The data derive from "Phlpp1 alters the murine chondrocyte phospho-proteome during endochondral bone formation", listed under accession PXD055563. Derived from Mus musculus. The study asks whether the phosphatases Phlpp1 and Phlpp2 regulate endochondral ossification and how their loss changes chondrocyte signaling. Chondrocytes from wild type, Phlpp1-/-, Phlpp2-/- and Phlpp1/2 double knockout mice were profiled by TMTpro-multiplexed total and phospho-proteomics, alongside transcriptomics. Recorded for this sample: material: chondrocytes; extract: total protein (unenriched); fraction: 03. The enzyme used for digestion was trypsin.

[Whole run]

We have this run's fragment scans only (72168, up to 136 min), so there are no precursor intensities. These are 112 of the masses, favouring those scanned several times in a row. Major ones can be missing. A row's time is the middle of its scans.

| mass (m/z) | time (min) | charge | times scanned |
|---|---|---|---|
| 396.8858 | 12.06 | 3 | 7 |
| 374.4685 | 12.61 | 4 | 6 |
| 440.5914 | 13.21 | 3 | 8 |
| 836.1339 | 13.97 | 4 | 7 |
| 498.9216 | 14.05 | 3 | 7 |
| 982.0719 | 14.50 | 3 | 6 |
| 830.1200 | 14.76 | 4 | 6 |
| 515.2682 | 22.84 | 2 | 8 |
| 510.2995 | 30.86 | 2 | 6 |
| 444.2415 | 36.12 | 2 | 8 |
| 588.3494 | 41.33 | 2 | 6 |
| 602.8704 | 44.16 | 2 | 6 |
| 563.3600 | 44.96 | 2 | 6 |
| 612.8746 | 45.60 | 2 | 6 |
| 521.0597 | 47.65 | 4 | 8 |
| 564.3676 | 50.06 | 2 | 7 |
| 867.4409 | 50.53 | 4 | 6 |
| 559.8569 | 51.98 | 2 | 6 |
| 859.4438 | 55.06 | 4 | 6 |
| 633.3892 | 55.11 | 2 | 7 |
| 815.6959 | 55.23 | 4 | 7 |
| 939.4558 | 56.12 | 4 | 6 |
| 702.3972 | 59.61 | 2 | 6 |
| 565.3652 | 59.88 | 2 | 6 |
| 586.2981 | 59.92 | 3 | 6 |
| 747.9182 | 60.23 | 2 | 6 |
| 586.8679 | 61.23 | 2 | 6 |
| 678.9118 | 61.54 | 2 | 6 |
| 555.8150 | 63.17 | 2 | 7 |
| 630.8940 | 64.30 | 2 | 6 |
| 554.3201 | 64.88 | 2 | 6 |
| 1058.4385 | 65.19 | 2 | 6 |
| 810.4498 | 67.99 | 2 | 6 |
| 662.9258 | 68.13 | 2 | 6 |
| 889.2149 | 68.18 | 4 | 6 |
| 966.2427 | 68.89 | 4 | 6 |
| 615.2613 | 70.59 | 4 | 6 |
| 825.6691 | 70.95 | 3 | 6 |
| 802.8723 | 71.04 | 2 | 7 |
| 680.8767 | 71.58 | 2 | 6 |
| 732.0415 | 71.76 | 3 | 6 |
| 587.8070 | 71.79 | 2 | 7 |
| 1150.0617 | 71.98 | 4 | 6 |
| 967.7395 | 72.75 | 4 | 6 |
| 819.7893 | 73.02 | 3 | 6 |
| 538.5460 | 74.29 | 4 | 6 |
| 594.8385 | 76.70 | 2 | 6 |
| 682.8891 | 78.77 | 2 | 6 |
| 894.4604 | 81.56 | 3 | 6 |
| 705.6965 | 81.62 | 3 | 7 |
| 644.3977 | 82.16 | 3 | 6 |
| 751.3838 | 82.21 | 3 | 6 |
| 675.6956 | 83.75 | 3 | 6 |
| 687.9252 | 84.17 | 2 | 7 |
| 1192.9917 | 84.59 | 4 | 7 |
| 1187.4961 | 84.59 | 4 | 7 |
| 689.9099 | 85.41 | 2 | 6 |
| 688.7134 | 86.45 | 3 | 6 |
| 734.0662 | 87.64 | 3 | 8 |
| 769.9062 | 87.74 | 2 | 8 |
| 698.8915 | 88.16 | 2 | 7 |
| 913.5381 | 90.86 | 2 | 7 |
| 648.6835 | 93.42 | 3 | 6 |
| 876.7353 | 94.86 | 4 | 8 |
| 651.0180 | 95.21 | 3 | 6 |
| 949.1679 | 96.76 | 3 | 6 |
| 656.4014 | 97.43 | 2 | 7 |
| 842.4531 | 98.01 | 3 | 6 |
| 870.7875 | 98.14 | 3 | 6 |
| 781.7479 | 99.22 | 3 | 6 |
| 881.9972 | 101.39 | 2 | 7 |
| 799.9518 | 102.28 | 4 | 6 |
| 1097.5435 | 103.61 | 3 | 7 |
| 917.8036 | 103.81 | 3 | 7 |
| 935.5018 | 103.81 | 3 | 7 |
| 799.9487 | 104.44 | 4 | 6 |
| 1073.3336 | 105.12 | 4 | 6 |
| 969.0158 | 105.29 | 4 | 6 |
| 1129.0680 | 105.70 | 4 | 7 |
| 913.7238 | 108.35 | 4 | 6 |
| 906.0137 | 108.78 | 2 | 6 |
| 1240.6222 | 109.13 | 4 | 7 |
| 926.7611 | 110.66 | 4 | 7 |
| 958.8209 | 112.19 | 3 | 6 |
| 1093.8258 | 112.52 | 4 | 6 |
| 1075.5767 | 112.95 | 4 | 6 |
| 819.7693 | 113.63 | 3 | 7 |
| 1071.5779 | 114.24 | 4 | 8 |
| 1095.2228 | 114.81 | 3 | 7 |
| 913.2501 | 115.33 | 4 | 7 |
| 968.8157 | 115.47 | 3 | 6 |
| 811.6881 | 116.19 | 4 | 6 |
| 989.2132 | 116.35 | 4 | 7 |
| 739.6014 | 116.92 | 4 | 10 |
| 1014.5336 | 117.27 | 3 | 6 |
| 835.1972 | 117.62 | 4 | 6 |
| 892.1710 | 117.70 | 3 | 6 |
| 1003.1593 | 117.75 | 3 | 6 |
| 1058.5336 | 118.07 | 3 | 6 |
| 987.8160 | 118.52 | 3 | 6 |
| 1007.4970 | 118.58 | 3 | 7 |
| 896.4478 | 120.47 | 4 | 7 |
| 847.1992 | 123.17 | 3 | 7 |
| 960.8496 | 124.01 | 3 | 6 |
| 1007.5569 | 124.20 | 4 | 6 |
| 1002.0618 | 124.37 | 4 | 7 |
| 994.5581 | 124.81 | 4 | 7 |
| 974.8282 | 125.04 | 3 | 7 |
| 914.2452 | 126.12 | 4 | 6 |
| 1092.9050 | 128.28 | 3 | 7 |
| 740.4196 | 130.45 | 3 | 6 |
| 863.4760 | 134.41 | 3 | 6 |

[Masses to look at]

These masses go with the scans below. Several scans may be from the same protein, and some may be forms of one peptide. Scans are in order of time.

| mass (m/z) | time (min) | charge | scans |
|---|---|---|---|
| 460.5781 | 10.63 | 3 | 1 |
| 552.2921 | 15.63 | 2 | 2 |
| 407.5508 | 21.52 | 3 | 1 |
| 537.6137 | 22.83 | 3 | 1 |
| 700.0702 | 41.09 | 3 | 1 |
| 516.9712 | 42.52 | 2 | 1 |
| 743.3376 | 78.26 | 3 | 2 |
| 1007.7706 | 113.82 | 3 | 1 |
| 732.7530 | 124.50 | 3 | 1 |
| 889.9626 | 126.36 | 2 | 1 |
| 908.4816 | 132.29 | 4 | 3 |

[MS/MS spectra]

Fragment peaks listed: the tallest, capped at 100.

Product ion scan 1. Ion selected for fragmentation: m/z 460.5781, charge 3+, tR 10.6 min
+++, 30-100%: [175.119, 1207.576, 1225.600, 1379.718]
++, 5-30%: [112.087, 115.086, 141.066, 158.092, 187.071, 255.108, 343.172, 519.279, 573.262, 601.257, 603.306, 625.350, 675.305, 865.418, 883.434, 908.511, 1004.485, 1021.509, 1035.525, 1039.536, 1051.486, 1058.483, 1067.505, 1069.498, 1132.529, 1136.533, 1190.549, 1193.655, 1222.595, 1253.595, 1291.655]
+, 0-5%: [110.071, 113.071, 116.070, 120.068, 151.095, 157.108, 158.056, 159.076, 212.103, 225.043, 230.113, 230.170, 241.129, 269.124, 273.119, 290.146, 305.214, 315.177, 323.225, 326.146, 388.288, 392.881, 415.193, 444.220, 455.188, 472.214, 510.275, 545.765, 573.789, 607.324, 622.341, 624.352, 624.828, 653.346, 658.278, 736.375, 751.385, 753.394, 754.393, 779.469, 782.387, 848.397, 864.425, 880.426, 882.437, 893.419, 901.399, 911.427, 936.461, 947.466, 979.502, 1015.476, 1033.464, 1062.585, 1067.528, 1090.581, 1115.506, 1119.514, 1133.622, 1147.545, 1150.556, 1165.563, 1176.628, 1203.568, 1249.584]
Interpreted peaks: y1 +R = 175.119, y2 +D = 290.146, y4 +GK(+304.21) = 779.469, y5 +E = 908.511, y6^2+ +E = 519.279, y7 +R = 1193.655, b2 +AD = 187.071, b3 +R = 343.172, b4 +E = 472.214, b5 +E = 601.257, b6 +G = 658.278, b7 +K(+304.21) = 1090.581, b8^2+ +D = 603.306, y1-H2O = 157.108, y1-NH3 = 158.092, y2-NH3 = 273.119, y6-H2O^2+ = 510.275, y7-NH3 = 1176.628, y8-NH3 = 1291.655, b3-NH3 = 326.146, b4-NH3 = 455.188, a2 = 159.076, a3 = 315.177, a4 = 444.220, a5 = 573.262, a7 = 1062.585, p = 1379.718, REE internal = 415.193, immonium R-NH3 = 112.087, whole tag = 305.214
Proposed peptide: ADREEGK(+304.21)DR
Probability correct: 99%
Source protein: Polyglutamine-binding protein 1 (Pqbp1, Q91VJ5)

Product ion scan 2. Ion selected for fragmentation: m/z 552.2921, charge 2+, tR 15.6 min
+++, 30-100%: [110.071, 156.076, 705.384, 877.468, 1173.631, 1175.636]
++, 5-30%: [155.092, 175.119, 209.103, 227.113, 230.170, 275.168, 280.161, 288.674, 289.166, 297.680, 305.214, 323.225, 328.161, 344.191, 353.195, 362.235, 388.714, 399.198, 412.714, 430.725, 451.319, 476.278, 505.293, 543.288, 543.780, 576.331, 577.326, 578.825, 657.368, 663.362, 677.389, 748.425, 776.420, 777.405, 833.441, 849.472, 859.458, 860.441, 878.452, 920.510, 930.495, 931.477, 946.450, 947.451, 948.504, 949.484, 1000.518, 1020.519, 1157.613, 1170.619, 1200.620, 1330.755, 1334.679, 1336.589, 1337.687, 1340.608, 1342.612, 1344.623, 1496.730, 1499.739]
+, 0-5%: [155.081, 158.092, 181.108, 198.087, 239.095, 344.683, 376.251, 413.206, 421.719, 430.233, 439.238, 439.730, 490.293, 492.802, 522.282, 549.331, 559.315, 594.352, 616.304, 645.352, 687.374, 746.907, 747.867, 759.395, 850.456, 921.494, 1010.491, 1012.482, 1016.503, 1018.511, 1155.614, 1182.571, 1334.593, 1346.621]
Interpreted peaks: y1 +H = 156.076, y2 +A = 227.113, y3 +T = 328.161, y4 +A = 399.198, b1 +(+304.21)-G = 362.235, b2 +N = 476.278, b3 +T = 577.326, b4 +Q = 705.384, b5 +A = 776.420, b6 +T = 877.468, b7 +A = 948.504, y2-H2O = 209.103, b3-H2O = 559.315, b4-H2O = 687.374, b5-NH3 = 759.395, b6-H2O = 859.458, b6-NH3 = 860.441, b7-H2O = 930.495, b7-NH3 = 931.477, a3 = 549.331, a4 = 677.389, a5 = 748.425, a6 = 849.472, a7 = 920.510, p-H2O^2+ = 543.288, p-NH3^2+ = 543.780, immonium H = 110.071, whole tag = 305.214
Proposed peptide: (+304.21)-GNTQATAH
Probability correct: 99%
Source protein: Protein odr-4 homolog (Odr4, Q4PJX1)

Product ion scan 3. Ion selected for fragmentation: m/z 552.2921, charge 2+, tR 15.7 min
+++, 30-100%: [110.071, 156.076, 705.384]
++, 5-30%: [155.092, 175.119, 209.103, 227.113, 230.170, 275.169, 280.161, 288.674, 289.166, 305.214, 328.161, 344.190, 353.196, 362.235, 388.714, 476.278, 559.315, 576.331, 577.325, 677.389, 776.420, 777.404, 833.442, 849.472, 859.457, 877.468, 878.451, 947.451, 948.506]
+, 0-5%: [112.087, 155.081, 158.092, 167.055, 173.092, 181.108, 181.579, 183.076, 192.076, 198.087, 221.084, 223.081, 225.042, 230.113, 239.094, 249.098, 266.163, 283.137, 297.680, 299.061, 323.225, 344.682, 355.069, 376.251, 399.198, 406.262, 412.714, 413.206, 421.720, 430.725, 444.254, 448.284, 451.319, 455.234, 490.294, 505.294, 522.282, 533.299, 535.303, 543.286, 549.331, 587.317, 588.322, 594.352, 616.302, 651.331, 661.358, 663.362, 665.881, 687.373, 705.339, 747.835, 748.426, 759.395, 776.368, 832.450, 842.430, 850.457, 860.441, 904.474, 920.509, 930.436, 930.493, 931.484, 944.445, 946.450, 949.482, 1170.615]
Same precursor as scan 2 and at about the same time. Shared peaks include that scan's b4, b5, b6, b7, y1, y2, y3 and y4.
Interpreted peaks: y1 +H = 156.076, y2 +A = 227.113, y3 +T = 328.161, y4 +A = 399.198, b1 +(+304.21)-G = 362.235, b2 +N = 476.278, b3 +T = 577.325, b4 +Q = 705.384, b5 +A = 776.420, b6 +T = 877.468, b7 +A = 948.506, y2-H2O = 209.103, b3-H2O = 559.315, b4-H2O = 687.373, b5-NH3 = 759.395, b6-H2O = 859.457, b6-NH3 = 860.441, b7-H2O = 930.493, b7-NH3 = 931.484, a2 = 448.284, a3 = 549.331, a4 = 677.389, a5 = 748.426, a6 = 849.472, a7 = 920.509, p-H2O^2+ = 543.286, AT-H2O internal = 155.081, AT internal = 173.092, TQ internal = 230.113, immonium H = 110.071, whole tag = 305.214
Proposed peptide: (+304.21)-GNTQATAH
Probability correct: 99%
Source protein: Protein odr-4 homolog (Odr4, Q4PJX1)

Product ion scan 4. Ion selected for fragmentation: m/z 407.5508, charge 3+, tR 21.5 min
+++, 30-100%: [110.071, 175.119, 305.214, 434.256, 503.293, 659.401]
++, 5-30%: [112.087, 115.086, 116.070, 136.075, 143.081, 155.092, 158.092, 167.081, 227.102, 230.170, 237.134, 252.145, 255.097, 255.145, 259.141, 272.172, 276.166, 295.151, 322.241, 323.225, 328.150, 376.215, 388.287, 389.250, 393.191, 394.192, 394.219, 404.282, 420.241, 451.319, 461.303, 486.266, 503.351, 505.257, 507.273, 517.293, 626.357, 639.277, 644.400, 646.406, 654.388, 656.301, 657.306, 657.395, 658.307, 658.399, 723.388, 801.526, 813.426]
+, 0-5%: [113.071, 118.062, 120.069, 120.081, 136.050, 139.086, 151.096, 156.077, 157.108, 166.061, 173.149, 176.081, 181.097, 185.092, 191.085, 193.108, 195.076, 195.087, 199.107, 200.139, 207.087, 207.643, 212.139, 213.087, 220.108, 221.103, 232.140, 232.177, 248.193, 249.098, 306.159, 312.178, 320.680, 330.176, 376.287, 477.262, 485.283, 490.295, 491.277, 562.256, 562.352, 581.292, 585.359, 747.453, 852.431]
Interpreted peaks: y1 +R = 175.119, y2 +T = 276.166, y3 +L = 389.250, y4 +N = 503.293, y5^2+ +H = 320.680, b1 +(+304.21)-E = 434.256, b2 +M(+15.99) = 581.292, y1-H2O = 157.108, y1-NH3 = 158.092, y2-NH3 = 259.141, y4-H2O = 485.283, y4-NH3 = 486.266, y6-CH4SO = 723.388, b2-CH4SO = 517.293, immonium H = 110.071, immonium R-NH3 = 112.087, whole tag = 305.214
Proposed peptide: (+304.21)-EM(+15.99)HNLTR
Probability correct: 99%
Source protein: Serine/threonine-protein kinase RIO3 (Riok3, Q9DBU3)

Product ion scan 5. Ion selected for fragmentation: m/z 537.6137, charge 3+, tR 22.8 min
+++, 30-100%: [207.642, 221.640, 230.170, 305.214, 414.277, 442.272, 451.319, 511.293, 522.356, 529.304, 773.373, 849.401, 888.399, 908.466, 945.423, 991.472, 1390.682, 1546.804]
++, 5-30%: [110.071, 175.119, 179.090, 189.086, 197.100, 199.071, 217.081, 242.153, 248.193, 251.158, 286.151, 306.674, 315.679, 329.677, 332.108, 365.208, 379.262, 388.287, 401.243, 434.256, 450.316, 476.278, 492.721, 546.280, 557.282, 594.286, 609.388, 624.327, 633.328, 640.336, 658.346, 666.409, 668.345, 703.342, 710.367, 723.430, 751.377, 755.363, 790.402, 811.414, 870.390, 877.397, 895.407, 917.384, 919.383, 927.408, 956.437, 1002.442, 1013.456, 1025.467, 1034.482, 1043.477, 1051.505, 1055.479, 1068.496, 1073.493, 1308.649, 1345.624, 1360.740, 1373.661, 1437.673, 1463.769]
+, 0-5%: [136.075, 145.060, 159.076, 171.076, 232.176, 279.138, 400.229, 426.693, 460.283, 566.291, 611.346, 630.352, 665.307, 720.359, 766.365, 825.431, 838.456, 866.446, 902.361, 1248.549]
Interpreted peaks: y1 +K(+304.21) = 451.319, y2 +A = 522.356, y3 +S = 609.388, y4 +G = 666.409, y5 +G = 723.430, y6 +D = 838.456, b1 +(+304.21)-H = 442.272, b1^2+ = 221.640, b2 +S = 529.304, b3 +E = 658.346, b3^2+ = 329.677, b4 +D = 773.373, b5 +D = 888.399, b6 +G = 945.423, b7 +G = 1002.442, b2-H2O = 511.293, b3-H2O = 640.336, b4-H2O = 755.363, b5-H2O = 870.390, b6-H2O = 927.408, b7-H2O^2+ = 492.721, a1 = 414.277, a3 = 630.352, GS internal = 145.060, SA internal = 159.076, SE-CO internal = 189.086, SE-H2O internal = 199.071, SE internal = 217.081, SED internal = 332.108, immonium H = 110.071, whole tag = 305.214
Proposed peptide: (+304.21)-HSEDDGGSAK(+304.21)
Probability correct: 99%
Source protein: mRNA cap guanine-N(7) methyltransferase (Rnmt, Q9D0L8)

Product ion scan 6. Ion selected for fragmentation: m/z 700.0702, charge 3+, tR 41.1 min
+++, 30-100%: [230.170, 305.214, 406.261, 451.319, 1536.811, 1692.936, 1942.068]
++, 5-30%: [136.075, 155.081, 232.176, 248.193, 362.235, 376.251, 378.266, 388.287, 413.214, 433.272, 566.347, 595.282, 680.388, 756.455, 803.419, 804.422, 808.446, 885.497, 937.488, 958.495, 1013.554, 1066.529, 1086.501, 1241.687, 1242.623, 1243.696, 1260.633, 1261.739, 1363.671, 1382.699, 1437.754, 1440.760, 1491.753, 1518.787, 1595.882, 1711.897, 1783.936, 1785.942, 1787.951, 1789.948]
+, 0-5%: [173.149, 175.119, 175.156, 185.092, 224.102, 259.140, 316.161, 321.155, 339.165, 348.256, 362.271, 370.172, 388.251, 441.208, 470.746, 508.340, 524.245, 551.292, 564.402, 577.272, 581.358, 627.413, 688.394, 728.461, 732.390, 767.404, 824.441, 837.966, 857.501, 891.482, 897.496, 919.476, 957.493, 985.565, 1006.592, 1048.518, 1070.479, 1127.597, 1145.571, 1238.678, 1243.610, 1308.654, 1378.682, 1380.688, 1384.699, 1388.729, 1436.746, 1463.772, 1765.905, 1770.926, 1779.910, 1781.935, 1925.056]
Interpreted peaks: y1 +K(+304.21) = 451.319, y2 +D = 566.347, y3 +N = 680.388, y4 +Q = 808.446, y5 +E = 937.488, y6 +E = 1066.529, y8 +PK(+304.21) = 1595.882, y9 +P = 1692.936, b1 +(+304.21)-T = 406.261, b5^2+ = 581.358, b9^2+ = 824.441, y5-H2O = 919.476, y6-H2O = 1048.518, y9-H2O^2+ = 837.966, a1 = 378.266, PPK(+304.21) internal = 627.413, PPK(+304.21)E internal = 756.455, PPK(+304.21)EE internal = 885.497, PPK(+304.21)EEQ internal = 1013.554, whole tag = 305.214
Proposed peptide: (+304.21)-TPPK(+304.21)EEQNDK(+304.21)
Probability correct: 99%
Source protein: Protein odr-4 homolog (Odr4, Q4PJX1)

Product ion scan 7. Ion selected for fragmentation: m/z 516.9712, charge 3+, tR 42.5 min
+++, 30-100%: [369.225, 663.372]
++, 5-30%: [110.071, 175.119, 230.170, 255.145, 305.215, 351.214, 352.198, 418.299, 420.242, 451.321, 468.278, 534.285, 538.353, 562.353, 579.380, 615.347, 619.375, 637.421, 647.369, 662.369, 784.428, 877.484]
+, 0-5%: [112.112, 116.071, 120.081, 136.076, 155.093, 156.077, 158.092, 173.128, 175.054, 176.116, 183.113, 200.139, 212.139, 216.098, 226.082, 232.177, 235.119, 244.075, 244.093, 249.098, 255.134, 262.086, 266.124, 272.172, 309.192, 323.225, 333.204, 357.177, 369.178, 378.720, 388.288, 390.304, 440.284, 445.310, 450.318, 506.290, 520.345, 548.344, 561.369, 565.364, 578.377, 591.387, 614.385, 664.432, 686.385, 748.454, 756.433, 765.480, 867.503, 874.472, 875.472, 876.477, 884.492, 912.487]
Interpreted peaks: y1 +K(+304.21) = 451.321, y2 +S = 538.353, y3 +V = 637.421, y4 +Q = 765.480, b1 +(+304.21)-D = 420.242, b2 +N = 534.285, b3 +L = 647.369, b4 +H = 784.428, b5 +Q = 912.487, y2-H2O = 520.345, y4-NH3 = 748.454, a3 = 619.375, a4 = 756.433, a5 = 884.492, immonium H = 110.071, whole tag = 305.215
Proposed peptide: (+304.21)-DNLHQVSK(+304.21)
Probability correct: 99%
Source protein: mRNA turnover protein 4 homolog (Mrto4, Q9D0I8)

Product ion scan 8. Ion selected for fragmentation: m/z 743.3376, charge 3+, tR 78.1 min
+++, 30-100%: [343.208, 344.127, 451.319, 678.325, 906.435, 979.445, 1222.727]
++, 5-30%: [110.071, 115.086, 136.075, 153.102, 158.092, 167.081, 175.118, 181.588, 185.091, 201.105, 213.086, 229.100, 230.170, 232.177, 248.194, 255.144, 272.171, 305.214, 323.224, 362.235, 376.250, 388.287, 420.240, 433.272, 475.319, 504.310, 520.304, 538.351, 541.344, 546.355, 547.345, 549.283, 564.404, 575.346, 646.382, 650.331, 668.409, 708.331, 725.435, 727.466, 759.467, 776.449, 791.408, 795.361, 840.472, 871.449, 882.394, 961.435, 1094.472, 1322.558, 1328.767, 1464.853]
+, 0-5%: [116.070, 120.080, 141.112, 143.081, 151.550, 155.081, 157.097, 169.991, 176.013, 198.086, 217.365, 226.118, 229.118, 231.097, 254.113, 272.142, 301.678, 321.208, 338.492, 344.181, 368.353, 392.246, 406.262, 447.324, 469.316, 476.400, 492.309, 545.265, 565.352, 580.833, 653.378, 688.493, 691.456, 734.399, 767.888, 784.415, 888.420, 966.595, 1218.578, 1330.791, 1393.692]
Interpreted peaks: y1 +R = 175.118, y2 +P = 272.171, y3 +A = 343.208, y5 +SD = 545.265, y6 +Y = 708.331, y7 +S = 795.361, y8 +S = 882.394, y9 +P = 979.445, y10 +D = 1094.472, y12 +PM = 1322.558, b1 +(+304.21)-D = 420.240, b2 +E = 549.283, b3 +E = 678.325, b4 +L = 791.408, b5 +D = 906.435, y1-NH3 = 158.092, y2-NH3 = 255.144, y9-H2O = 961.435, b5-H2O = 888.420, a1 = 392.246, a3 = 650.331, PS-CO internal = 157.097, PS-H2O internal = 167.081, PS internal = 185.091, PM-CO internal = 201.105, DP internal = 213.086, PM internal = 229.100, LD internal = 229.118, DPM internal = 344.127, immonium Y = 136.075, whole tag = 305.214
Proposed peptide: (+304.21)-DEELDPMDPSSYSDAPR
Probability correct: 99%
Source protein: Polyglutamine-binding protein 1 (Pqbp1, Q91VJ5)
Likely co-fragmented peptide: (+304.21)-K(+304.21)INEELESQYQQSMDSK(+304.21), charge 4, m/z 743.15; its peaks: y1 = 451.319, y2 = 538.351, y3 = 653.378, y4 = 784.415, y5 = 871.449, b5 = 1222.727, b7 = 1464.853

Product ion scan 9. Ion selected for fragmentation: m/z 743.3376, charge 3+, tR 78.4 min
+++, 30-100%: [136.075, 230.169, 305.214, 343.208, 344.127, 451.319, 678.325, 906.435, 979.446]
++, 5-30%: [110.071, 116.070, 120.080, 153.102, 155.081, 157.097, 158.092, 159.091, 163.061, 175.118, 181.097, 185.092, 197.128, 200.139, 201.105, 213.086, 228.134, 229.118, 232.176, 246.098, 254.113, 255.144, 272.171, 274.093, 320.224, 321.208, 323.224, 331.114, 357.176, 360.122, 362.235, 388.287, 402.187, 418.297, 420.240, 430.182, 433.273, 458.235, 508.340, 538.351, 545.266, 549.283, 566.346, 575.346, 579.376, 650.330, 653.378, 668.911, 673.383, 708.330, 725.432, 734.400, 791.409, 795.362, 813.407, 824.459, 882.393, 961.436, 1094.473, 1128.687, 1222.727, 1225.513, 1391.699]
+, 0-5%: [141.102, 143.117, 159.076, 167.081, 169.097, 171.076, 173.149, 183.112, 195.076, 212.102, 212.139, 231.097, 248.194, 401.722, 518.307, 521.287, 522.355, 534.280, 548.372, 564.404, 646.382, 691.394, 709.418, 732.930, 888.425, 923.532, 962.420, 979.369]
The same precursor as scan 8 and at about the same time. Shared peaks include scan 8's y2, y3, y5, y6, y7, y8, y9 and y10.
Interpreted peaks: y1 +R = 175.118, y2 +P = 272.171, y3 +A = 343.208, y4 +D = 458.235, y5 +S = 545.266, y6 +Y = 708.330, y7 +S = 795.362, y8 +S = 882.393, y9 +P = 979.446, y10 +D = 1094.473, y11 +M = 1225.513, b1 +(+304.21)-D = 420.240, b2 +E = 549.283, b3 +E = 678.325, b4 +L = 791.409, b5 +D = 906.435, y1-NH3 = 158.092, y2-NH3 = 255.144, y9-H2O = 961.436, y9-NH3 = 962.420, b5-H2O = 888.425, a2 = 521.287, a3 = 650.330, AP-CO internal = 141.102, PS-CO internal = 157.097, PS-H2O internal = 167.081, AP internal = 169.097, PS internal = 185.092, DP internal = 213.086, LD internal = 229.118, DPM internal = 344.127, immonium Y = 136.075, whole tag = 305.214
Proposed peptide: (+304.21)-DEELDPMDPSSYSDAPR
Probability correct: 99%
Source protein: Polyglutamine-binding protein 1 (Pqbp1, Q91VJ5)

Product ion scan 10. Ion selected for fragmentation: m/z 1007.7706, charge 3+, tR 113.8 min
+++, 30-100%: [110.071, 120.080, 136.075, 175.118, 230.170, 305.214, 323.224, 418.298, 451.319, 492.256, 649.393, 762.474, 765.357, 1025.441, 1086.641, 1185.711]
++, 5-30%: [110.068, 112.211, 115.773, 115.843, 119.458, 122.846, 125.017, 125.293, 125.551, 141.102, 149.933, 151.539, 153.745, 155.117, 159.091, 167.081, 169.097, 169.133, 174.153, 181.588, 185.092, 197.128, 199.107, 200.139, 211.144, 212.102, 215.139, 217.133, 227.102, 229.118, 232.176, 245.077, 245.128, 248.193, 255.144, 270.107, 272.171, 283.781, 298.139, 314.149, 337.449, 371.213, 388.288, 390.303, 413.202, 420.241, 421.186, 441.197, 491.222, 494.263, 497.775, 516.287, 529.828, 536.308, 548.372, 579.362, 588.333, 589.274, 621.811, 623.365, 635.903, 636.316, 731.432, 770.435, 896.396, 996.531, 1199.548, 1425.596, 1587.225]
Interpreted peaks: y1 +R = 175.118, y2 +P = 272.171, y4 +GY = 492.256, b1 +(+304.21)-D = 420.241, b3 +SE = 636.316, b4 +E = 765.357, b5 +M = 896.396, b6 +E = 1025.441, b10 = 1425.596, y2-NH3 = 255.144, y11-CH4SO = 1199.548, GDP internal = 270.107, immonium F = 120.080, immonium Y = 136.075, whole tag = 305.214
Proposed peptide: (+304.21)-DSEEMEIDGDPFSAFGFSM(+15.99)N(+0.98)GYPR picked at isotope +2
Probability correct: 90%
Source protein: DnaJ homolog subfamily B member 4 (Dnajb4, Q9D832)

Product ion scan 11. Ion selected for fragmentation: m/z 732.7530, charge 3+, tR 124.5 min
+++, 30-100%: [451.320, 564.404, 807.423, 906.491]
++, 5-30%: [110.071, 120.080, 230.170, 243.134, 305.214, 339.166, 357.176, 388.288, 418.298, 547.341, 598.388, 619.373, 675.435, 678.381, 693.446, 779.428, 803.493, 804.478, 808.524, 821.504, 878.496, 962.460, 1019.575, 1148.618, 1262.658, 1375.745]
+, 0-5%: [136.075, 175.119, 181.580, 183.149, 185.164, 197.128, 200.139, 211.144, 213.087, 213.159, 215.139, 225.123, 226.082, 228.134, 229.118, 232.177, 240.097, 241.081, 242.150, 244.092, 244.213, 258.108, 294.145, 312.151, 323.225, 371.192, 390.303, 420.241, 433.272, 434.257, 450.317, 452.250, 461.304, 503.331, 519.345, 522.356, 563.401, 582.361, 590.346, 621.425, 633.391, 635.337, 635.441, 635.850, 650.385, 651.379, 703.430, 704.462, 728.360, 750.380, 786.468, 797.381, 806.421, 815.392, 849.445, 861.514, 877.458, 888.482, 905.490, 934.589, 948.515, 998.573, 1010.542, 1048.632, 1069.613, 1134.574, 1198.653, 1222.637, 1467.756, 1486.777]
Interpreted peaks: y1 +K(+304.21) = 451.320, y2 +L = 564.404, y3 +E = 693.446, y4 +Q = 821.504, y5 +L = 934.589, y6 +N = 1048.632, b1 +(+304.21)-L = 418.298, b2 +E = 547.341, b3 +M = 678.381, b4 +E = 807.423, b5 +V = 906.491, b6 +L = 1019.575, b7 +E = 1148.618, b8 +N = 1262.658, b9 +L = 1375.745, y3-H2O = 675.435, y4-H2O = 803.493, y4-NH3 = 804.478, b5-H2O = 888.482, b10-NH3 = 1486.777, a1 = 390.303, a2 = 519.345, a3 = 650.385, a4 = 779.428, a5 = 878.496, VL-CO internal = 185.164, NL-CO internal = 200.139, VL internal = 213.159, LE-CO internal = 215.139, LE-H2O internal = 225.123, EN-H2O internal = 226.082, NL internal = 228.134, EV internal = 229.118, QE-H2O internal = 240.097, LQ internal = 242.150, LE internal = 243.134, EN internal = 244.092, QE internal = 258.108, LEN-H2O internal = 339.166, LEN internal = 357.176, LQE internal = 371.192, whole tag = 305.214
Proposed peptide: (+304.21)-LEMEVLENLQELK(+304.21)
Probability correct: 99%
Source protein: Splicing factor YJU2 (Yju2, Q9D6J3)
Likely co-fragmented peptide: (+304.21)-M(+15.99)FESFIESVPLFK(+304.21), charge 3, m/z 733.41; its peaks: y2 = 598.388, b3 = 728.360, y4 = 808.524, b4 = 815.392, b5 = 962.460

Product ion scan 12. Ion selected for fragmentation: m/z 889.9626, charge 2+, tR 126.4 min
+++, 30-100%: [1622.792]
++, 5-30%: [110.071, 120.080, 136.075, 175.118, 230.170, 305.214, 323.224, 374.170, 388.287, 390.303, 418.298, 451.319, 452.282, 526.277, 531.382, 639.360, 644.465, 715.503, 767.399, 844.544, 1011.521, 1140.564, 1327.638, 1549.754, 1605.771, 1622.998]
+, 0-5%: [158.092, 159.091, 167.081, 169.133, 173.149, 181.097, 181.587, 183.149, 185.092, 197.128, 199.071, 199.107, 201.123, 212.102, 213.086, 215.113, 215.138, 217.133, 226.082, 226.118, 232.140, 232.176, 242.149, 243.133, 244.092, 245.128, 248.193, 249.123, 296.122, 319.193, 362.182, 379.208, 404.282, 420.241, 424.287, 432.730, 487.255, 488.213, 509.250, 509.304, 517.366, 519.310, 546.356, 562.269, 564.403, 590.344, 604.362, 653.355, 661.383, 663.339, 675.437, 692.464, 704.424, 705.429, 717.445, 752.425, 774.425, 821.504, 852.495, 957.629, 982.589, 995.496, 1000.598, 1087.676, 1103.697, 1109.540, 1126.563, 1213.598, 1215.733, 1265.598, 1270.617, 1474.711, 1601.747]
Interpreted peaks: y1 +R = 175.118, y2 +G = 232.140, y3 +F = 379.208, y4 +F = 526.277, y5 +I = 639.360, y9 = 1126.563, y10 +S = 1213.598, y11 +G = 1270.617, y12 +G = 1327.638, b1 +(+304.21)-F = 452.282, b2 +G = 509.304, b4 +GS = 653.355, b5 +N = 767.399, b7 +PF = 1011.521, b8 +E = 1140.564, y1-NH3 = 158.092, y2-NH3 = 215.113, y3-NH3 = 362.182, y4-NH3 = 509.250, y8-NH3 = 995.496, y9-NH3 = 1109.540, a1 = 424.287, PFE internal = 374.170, PFEI internal = 487.255, NPFE internal = 488.213, immonium F = 120.080, whole tag = 305.214
Proposed peptide: (+304.21)-FGGSNPFEIFFGR
Probability correct: 99%
Source protein: DnaJ homolog subfamily B member 4 (Dnajb4, Q9D832)

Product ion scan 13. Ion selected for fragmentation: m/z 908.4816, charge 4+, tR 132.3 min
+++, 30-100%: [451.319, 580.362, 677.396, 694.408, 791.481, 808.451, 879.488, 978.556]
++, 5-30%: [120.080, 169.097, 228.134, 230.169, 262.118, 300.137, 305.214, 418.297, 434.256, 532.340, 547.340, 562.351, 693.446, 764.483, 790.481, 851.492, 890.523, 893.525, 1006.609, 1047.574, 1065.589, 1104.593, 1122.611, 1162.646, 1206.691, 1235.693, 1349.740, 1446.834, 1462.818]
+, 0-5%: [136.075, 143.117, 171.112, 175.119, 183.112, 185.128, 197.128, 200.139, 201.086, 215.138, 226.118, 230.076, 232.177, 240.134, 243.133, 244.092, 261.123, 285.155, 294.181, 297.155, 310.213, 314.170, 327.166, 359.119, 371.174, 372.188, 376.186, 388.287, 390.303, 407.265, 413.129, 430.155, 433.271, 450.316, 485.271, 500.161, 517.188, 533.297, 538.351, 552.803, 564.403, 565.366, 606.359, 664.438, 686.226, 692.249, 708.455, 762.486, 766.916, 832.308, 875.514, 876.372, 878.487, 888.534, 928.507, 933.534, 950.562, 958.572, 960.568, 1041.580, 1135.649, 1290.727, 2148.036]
Interpreted peaks: y1 +K(+304.21) = 451.319, y2 +E = 580.362, y3 +L = 693.446, y4 +A = 764.483, y5 +E = 893.525, y6 +I = 1006.609, y7 +E = 1135.649, y8 +A = 1206.691, b1 +(+304.21)-E = 434.256, b2 +L = 547.340, b3 +F = 694.408, b4 +N = 808.451, b5 +A = 879.488, b6 +V = 978.556, b7 +S = 1065.589, b8 +G = 1122.611, b9 +L = 1235.693, b10 +N = 1349.740, b11 +I = 1462.818, y2-H2O = 562.351, y5-H2O = 875.514, b7-H2O = 1047.574, b8-H2O = 1104.593, b18-NH3 = 2148.036, a5 = 851.492, a6 = 950.562, AV-CO internal = 143.117, AV internal = 171.112, LA internal = 185.128, LN-CO internal = 200.139, EA internal = 201.086, EI-CO internal = 215.138, LN internal = 228.134, DN internal = 230.076, EI internal = 243.133, NE internal = 244.092, FN internal = 262.118, NAV internal = 285.155, LAE internal = 314.170, DNE internal = 359.119, NAVS internal = 372.188, DFL internal = 376.186, ADNE internal = 430.155, immonium F = 120.080, whole tag = 305.214
Proposed peptide: (+304.21)-ELFNAVSGLNISADNEADFLAEIEALEK(+304.21)
Probability correct: 99%
Source protein: Serine/threonine-protein kinase RIO3 (Riok3, Q9DBU3)

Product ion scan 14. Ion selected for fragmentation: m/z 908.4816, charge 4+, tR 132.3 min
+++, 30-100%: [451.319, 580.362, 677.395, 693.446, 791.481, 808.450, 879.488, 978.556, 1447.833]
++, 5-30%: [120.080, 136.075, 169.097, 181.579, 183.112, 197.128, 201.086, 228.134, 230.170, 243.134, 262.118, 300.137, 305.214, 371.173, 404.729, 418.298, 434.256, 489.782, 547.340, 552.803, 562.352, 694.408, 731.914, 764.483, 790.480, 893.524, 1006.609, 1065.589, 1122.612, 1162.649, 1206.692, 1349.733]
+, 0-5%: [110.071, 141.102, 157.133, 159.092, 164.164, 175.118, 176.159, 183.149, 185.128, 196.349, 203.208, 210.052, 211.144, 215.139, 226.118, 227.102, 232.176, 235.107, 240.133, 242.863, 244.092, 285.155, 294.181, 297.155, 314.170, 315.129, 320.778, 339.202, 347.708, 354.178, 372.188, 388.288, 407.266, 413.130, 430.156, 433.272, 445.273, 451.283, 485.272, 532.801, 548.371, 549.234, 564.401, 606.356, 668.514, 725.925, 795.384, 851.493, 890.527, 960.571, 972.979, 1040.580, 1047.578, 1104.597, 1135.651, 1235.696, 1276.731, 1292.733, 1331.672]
Same precursor as scan 13 and at about the same time. Shared peaks include that scan's y1, y2, y3, y4, y5, y6, y7 and y8.
Interpreted peaks: y1 +K(+304.21) = 451.319, y2 +E = 580.362, y3 +L = 693.446, y4 +A = 764.483, y5 +E = 893.524, y6 +I = 1006.609, y7 +E = 1135.651, y8 +A = 1206.692, b1 +(+304.21)-E = 434.256, b2 +L = 547.340, b3 +F = 694.408, b4 +N = 808.450, b5 +A = 879.488, b6 +V = 978.556, b7 +S = 1065.589, b8 +G = 1122.612, b9 +L = 1235.696, b10 +N = 1349.733, y2-H2O = 562.352, b7-H2O = 1047.578, b8-H2O = 1104.597, a5 = 851.493, LA-CO internal = 157.133, LA internal = 185.128, EA internal = 201.086, EI-CO internal = 215.139, LN internal = 228.134, EI internal = 243.134, NE internal = 244.092, FN internal = 262.118, NAV internal = 285.155, LAE internal = 314.170, NEA internal = 315.129, NAVS internal = 372.188, ADNE internal = 430.156, immonium F = 120.080, whole tag = 305.214
Proposed peptide: (+304.21)-ELFNAVSGLNISADNEADFLAEIEALEK(+304.21)
Probability correct: 99%
Source protein: Serine/threonine-protein kinase RIO3 (Riok3, Q9DBU3)

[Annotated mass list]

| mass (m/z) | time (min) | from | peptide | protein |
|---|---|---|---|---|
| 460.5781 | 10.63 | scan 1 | ADREEGK(+304.21)DR | Pqbp1 |
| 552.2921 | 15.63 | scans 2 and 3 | (+304.21)-GNTQATAH | Odr4 |
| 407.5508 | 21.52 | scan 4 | (+304.21)-EM(+15.99)HNLTR | Riok3 |
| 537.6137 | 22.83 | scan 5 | (+304.21)-HSEDDGGSAK(+304.21) | Rnmt |
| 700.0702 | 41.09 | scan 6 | (+304.21)-TPPK(+304.21)EEQNDK(+304.21) | Odr4 |
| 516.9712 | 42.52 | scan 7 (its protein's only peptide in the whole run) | (+304.21)-DNLHQVSK(+304.21) | Mrto4 (rests on one peptide) |
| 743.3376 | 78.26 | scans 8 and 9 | (+304.21)-DEELDPMDPSSYSDAPR | Pqbp1 |
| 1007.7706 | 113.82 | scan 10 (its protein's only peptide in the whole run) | (+304.21)-DSEEMEIDGDPFSAFGFSM(+15.99)N(+0.98)GYPR picked at isotope +2 | Dnajb4 (rests on one peptide) |
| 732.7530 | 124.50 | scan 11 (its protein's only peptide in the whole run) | (+304.21)-LEMEVLENLQELK(+304.21) | Yju2 (rests on one peptide) |
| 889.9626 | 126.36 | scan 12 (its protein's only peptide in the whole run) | (+304.21)-FGGSNPFEIFFGR | Dnajb4 (rests on one peptide) |
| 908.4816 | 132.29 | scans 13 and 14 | (+304.21)-ELFNAVSGLNISADNEADFLAEIEALEK(+304.21) | Riok3 |

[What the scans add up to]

- Scans 1, 8 and 9: 2 peptides of Polyglutamine-binding protein 1 (Pqbp1, Q91VJ5). These scans cover residues 166-174 and 196-212 of its 263 residues.
- Scans 2, 3 and 6: 2 peptides of Protein odr-4 homolog (Odr4, Q4PJX1). These scans cover residues 47-56 and 242-249 of its 447 residues.
- Scans 4, 13 and 14: 2 peptides of Serine/threonine-protein kinase RIO3 (Riok3, Q9DBU3). These scans cover residues 332-338 and 463-490 of its 519 residues.
- Scans 10 and 12: 2 peptides of DnaJ homolog subfamily B member 4 (Dnajb4, Q9D832). These scans cover residues 102-114 and 121-144 of its 337 residues.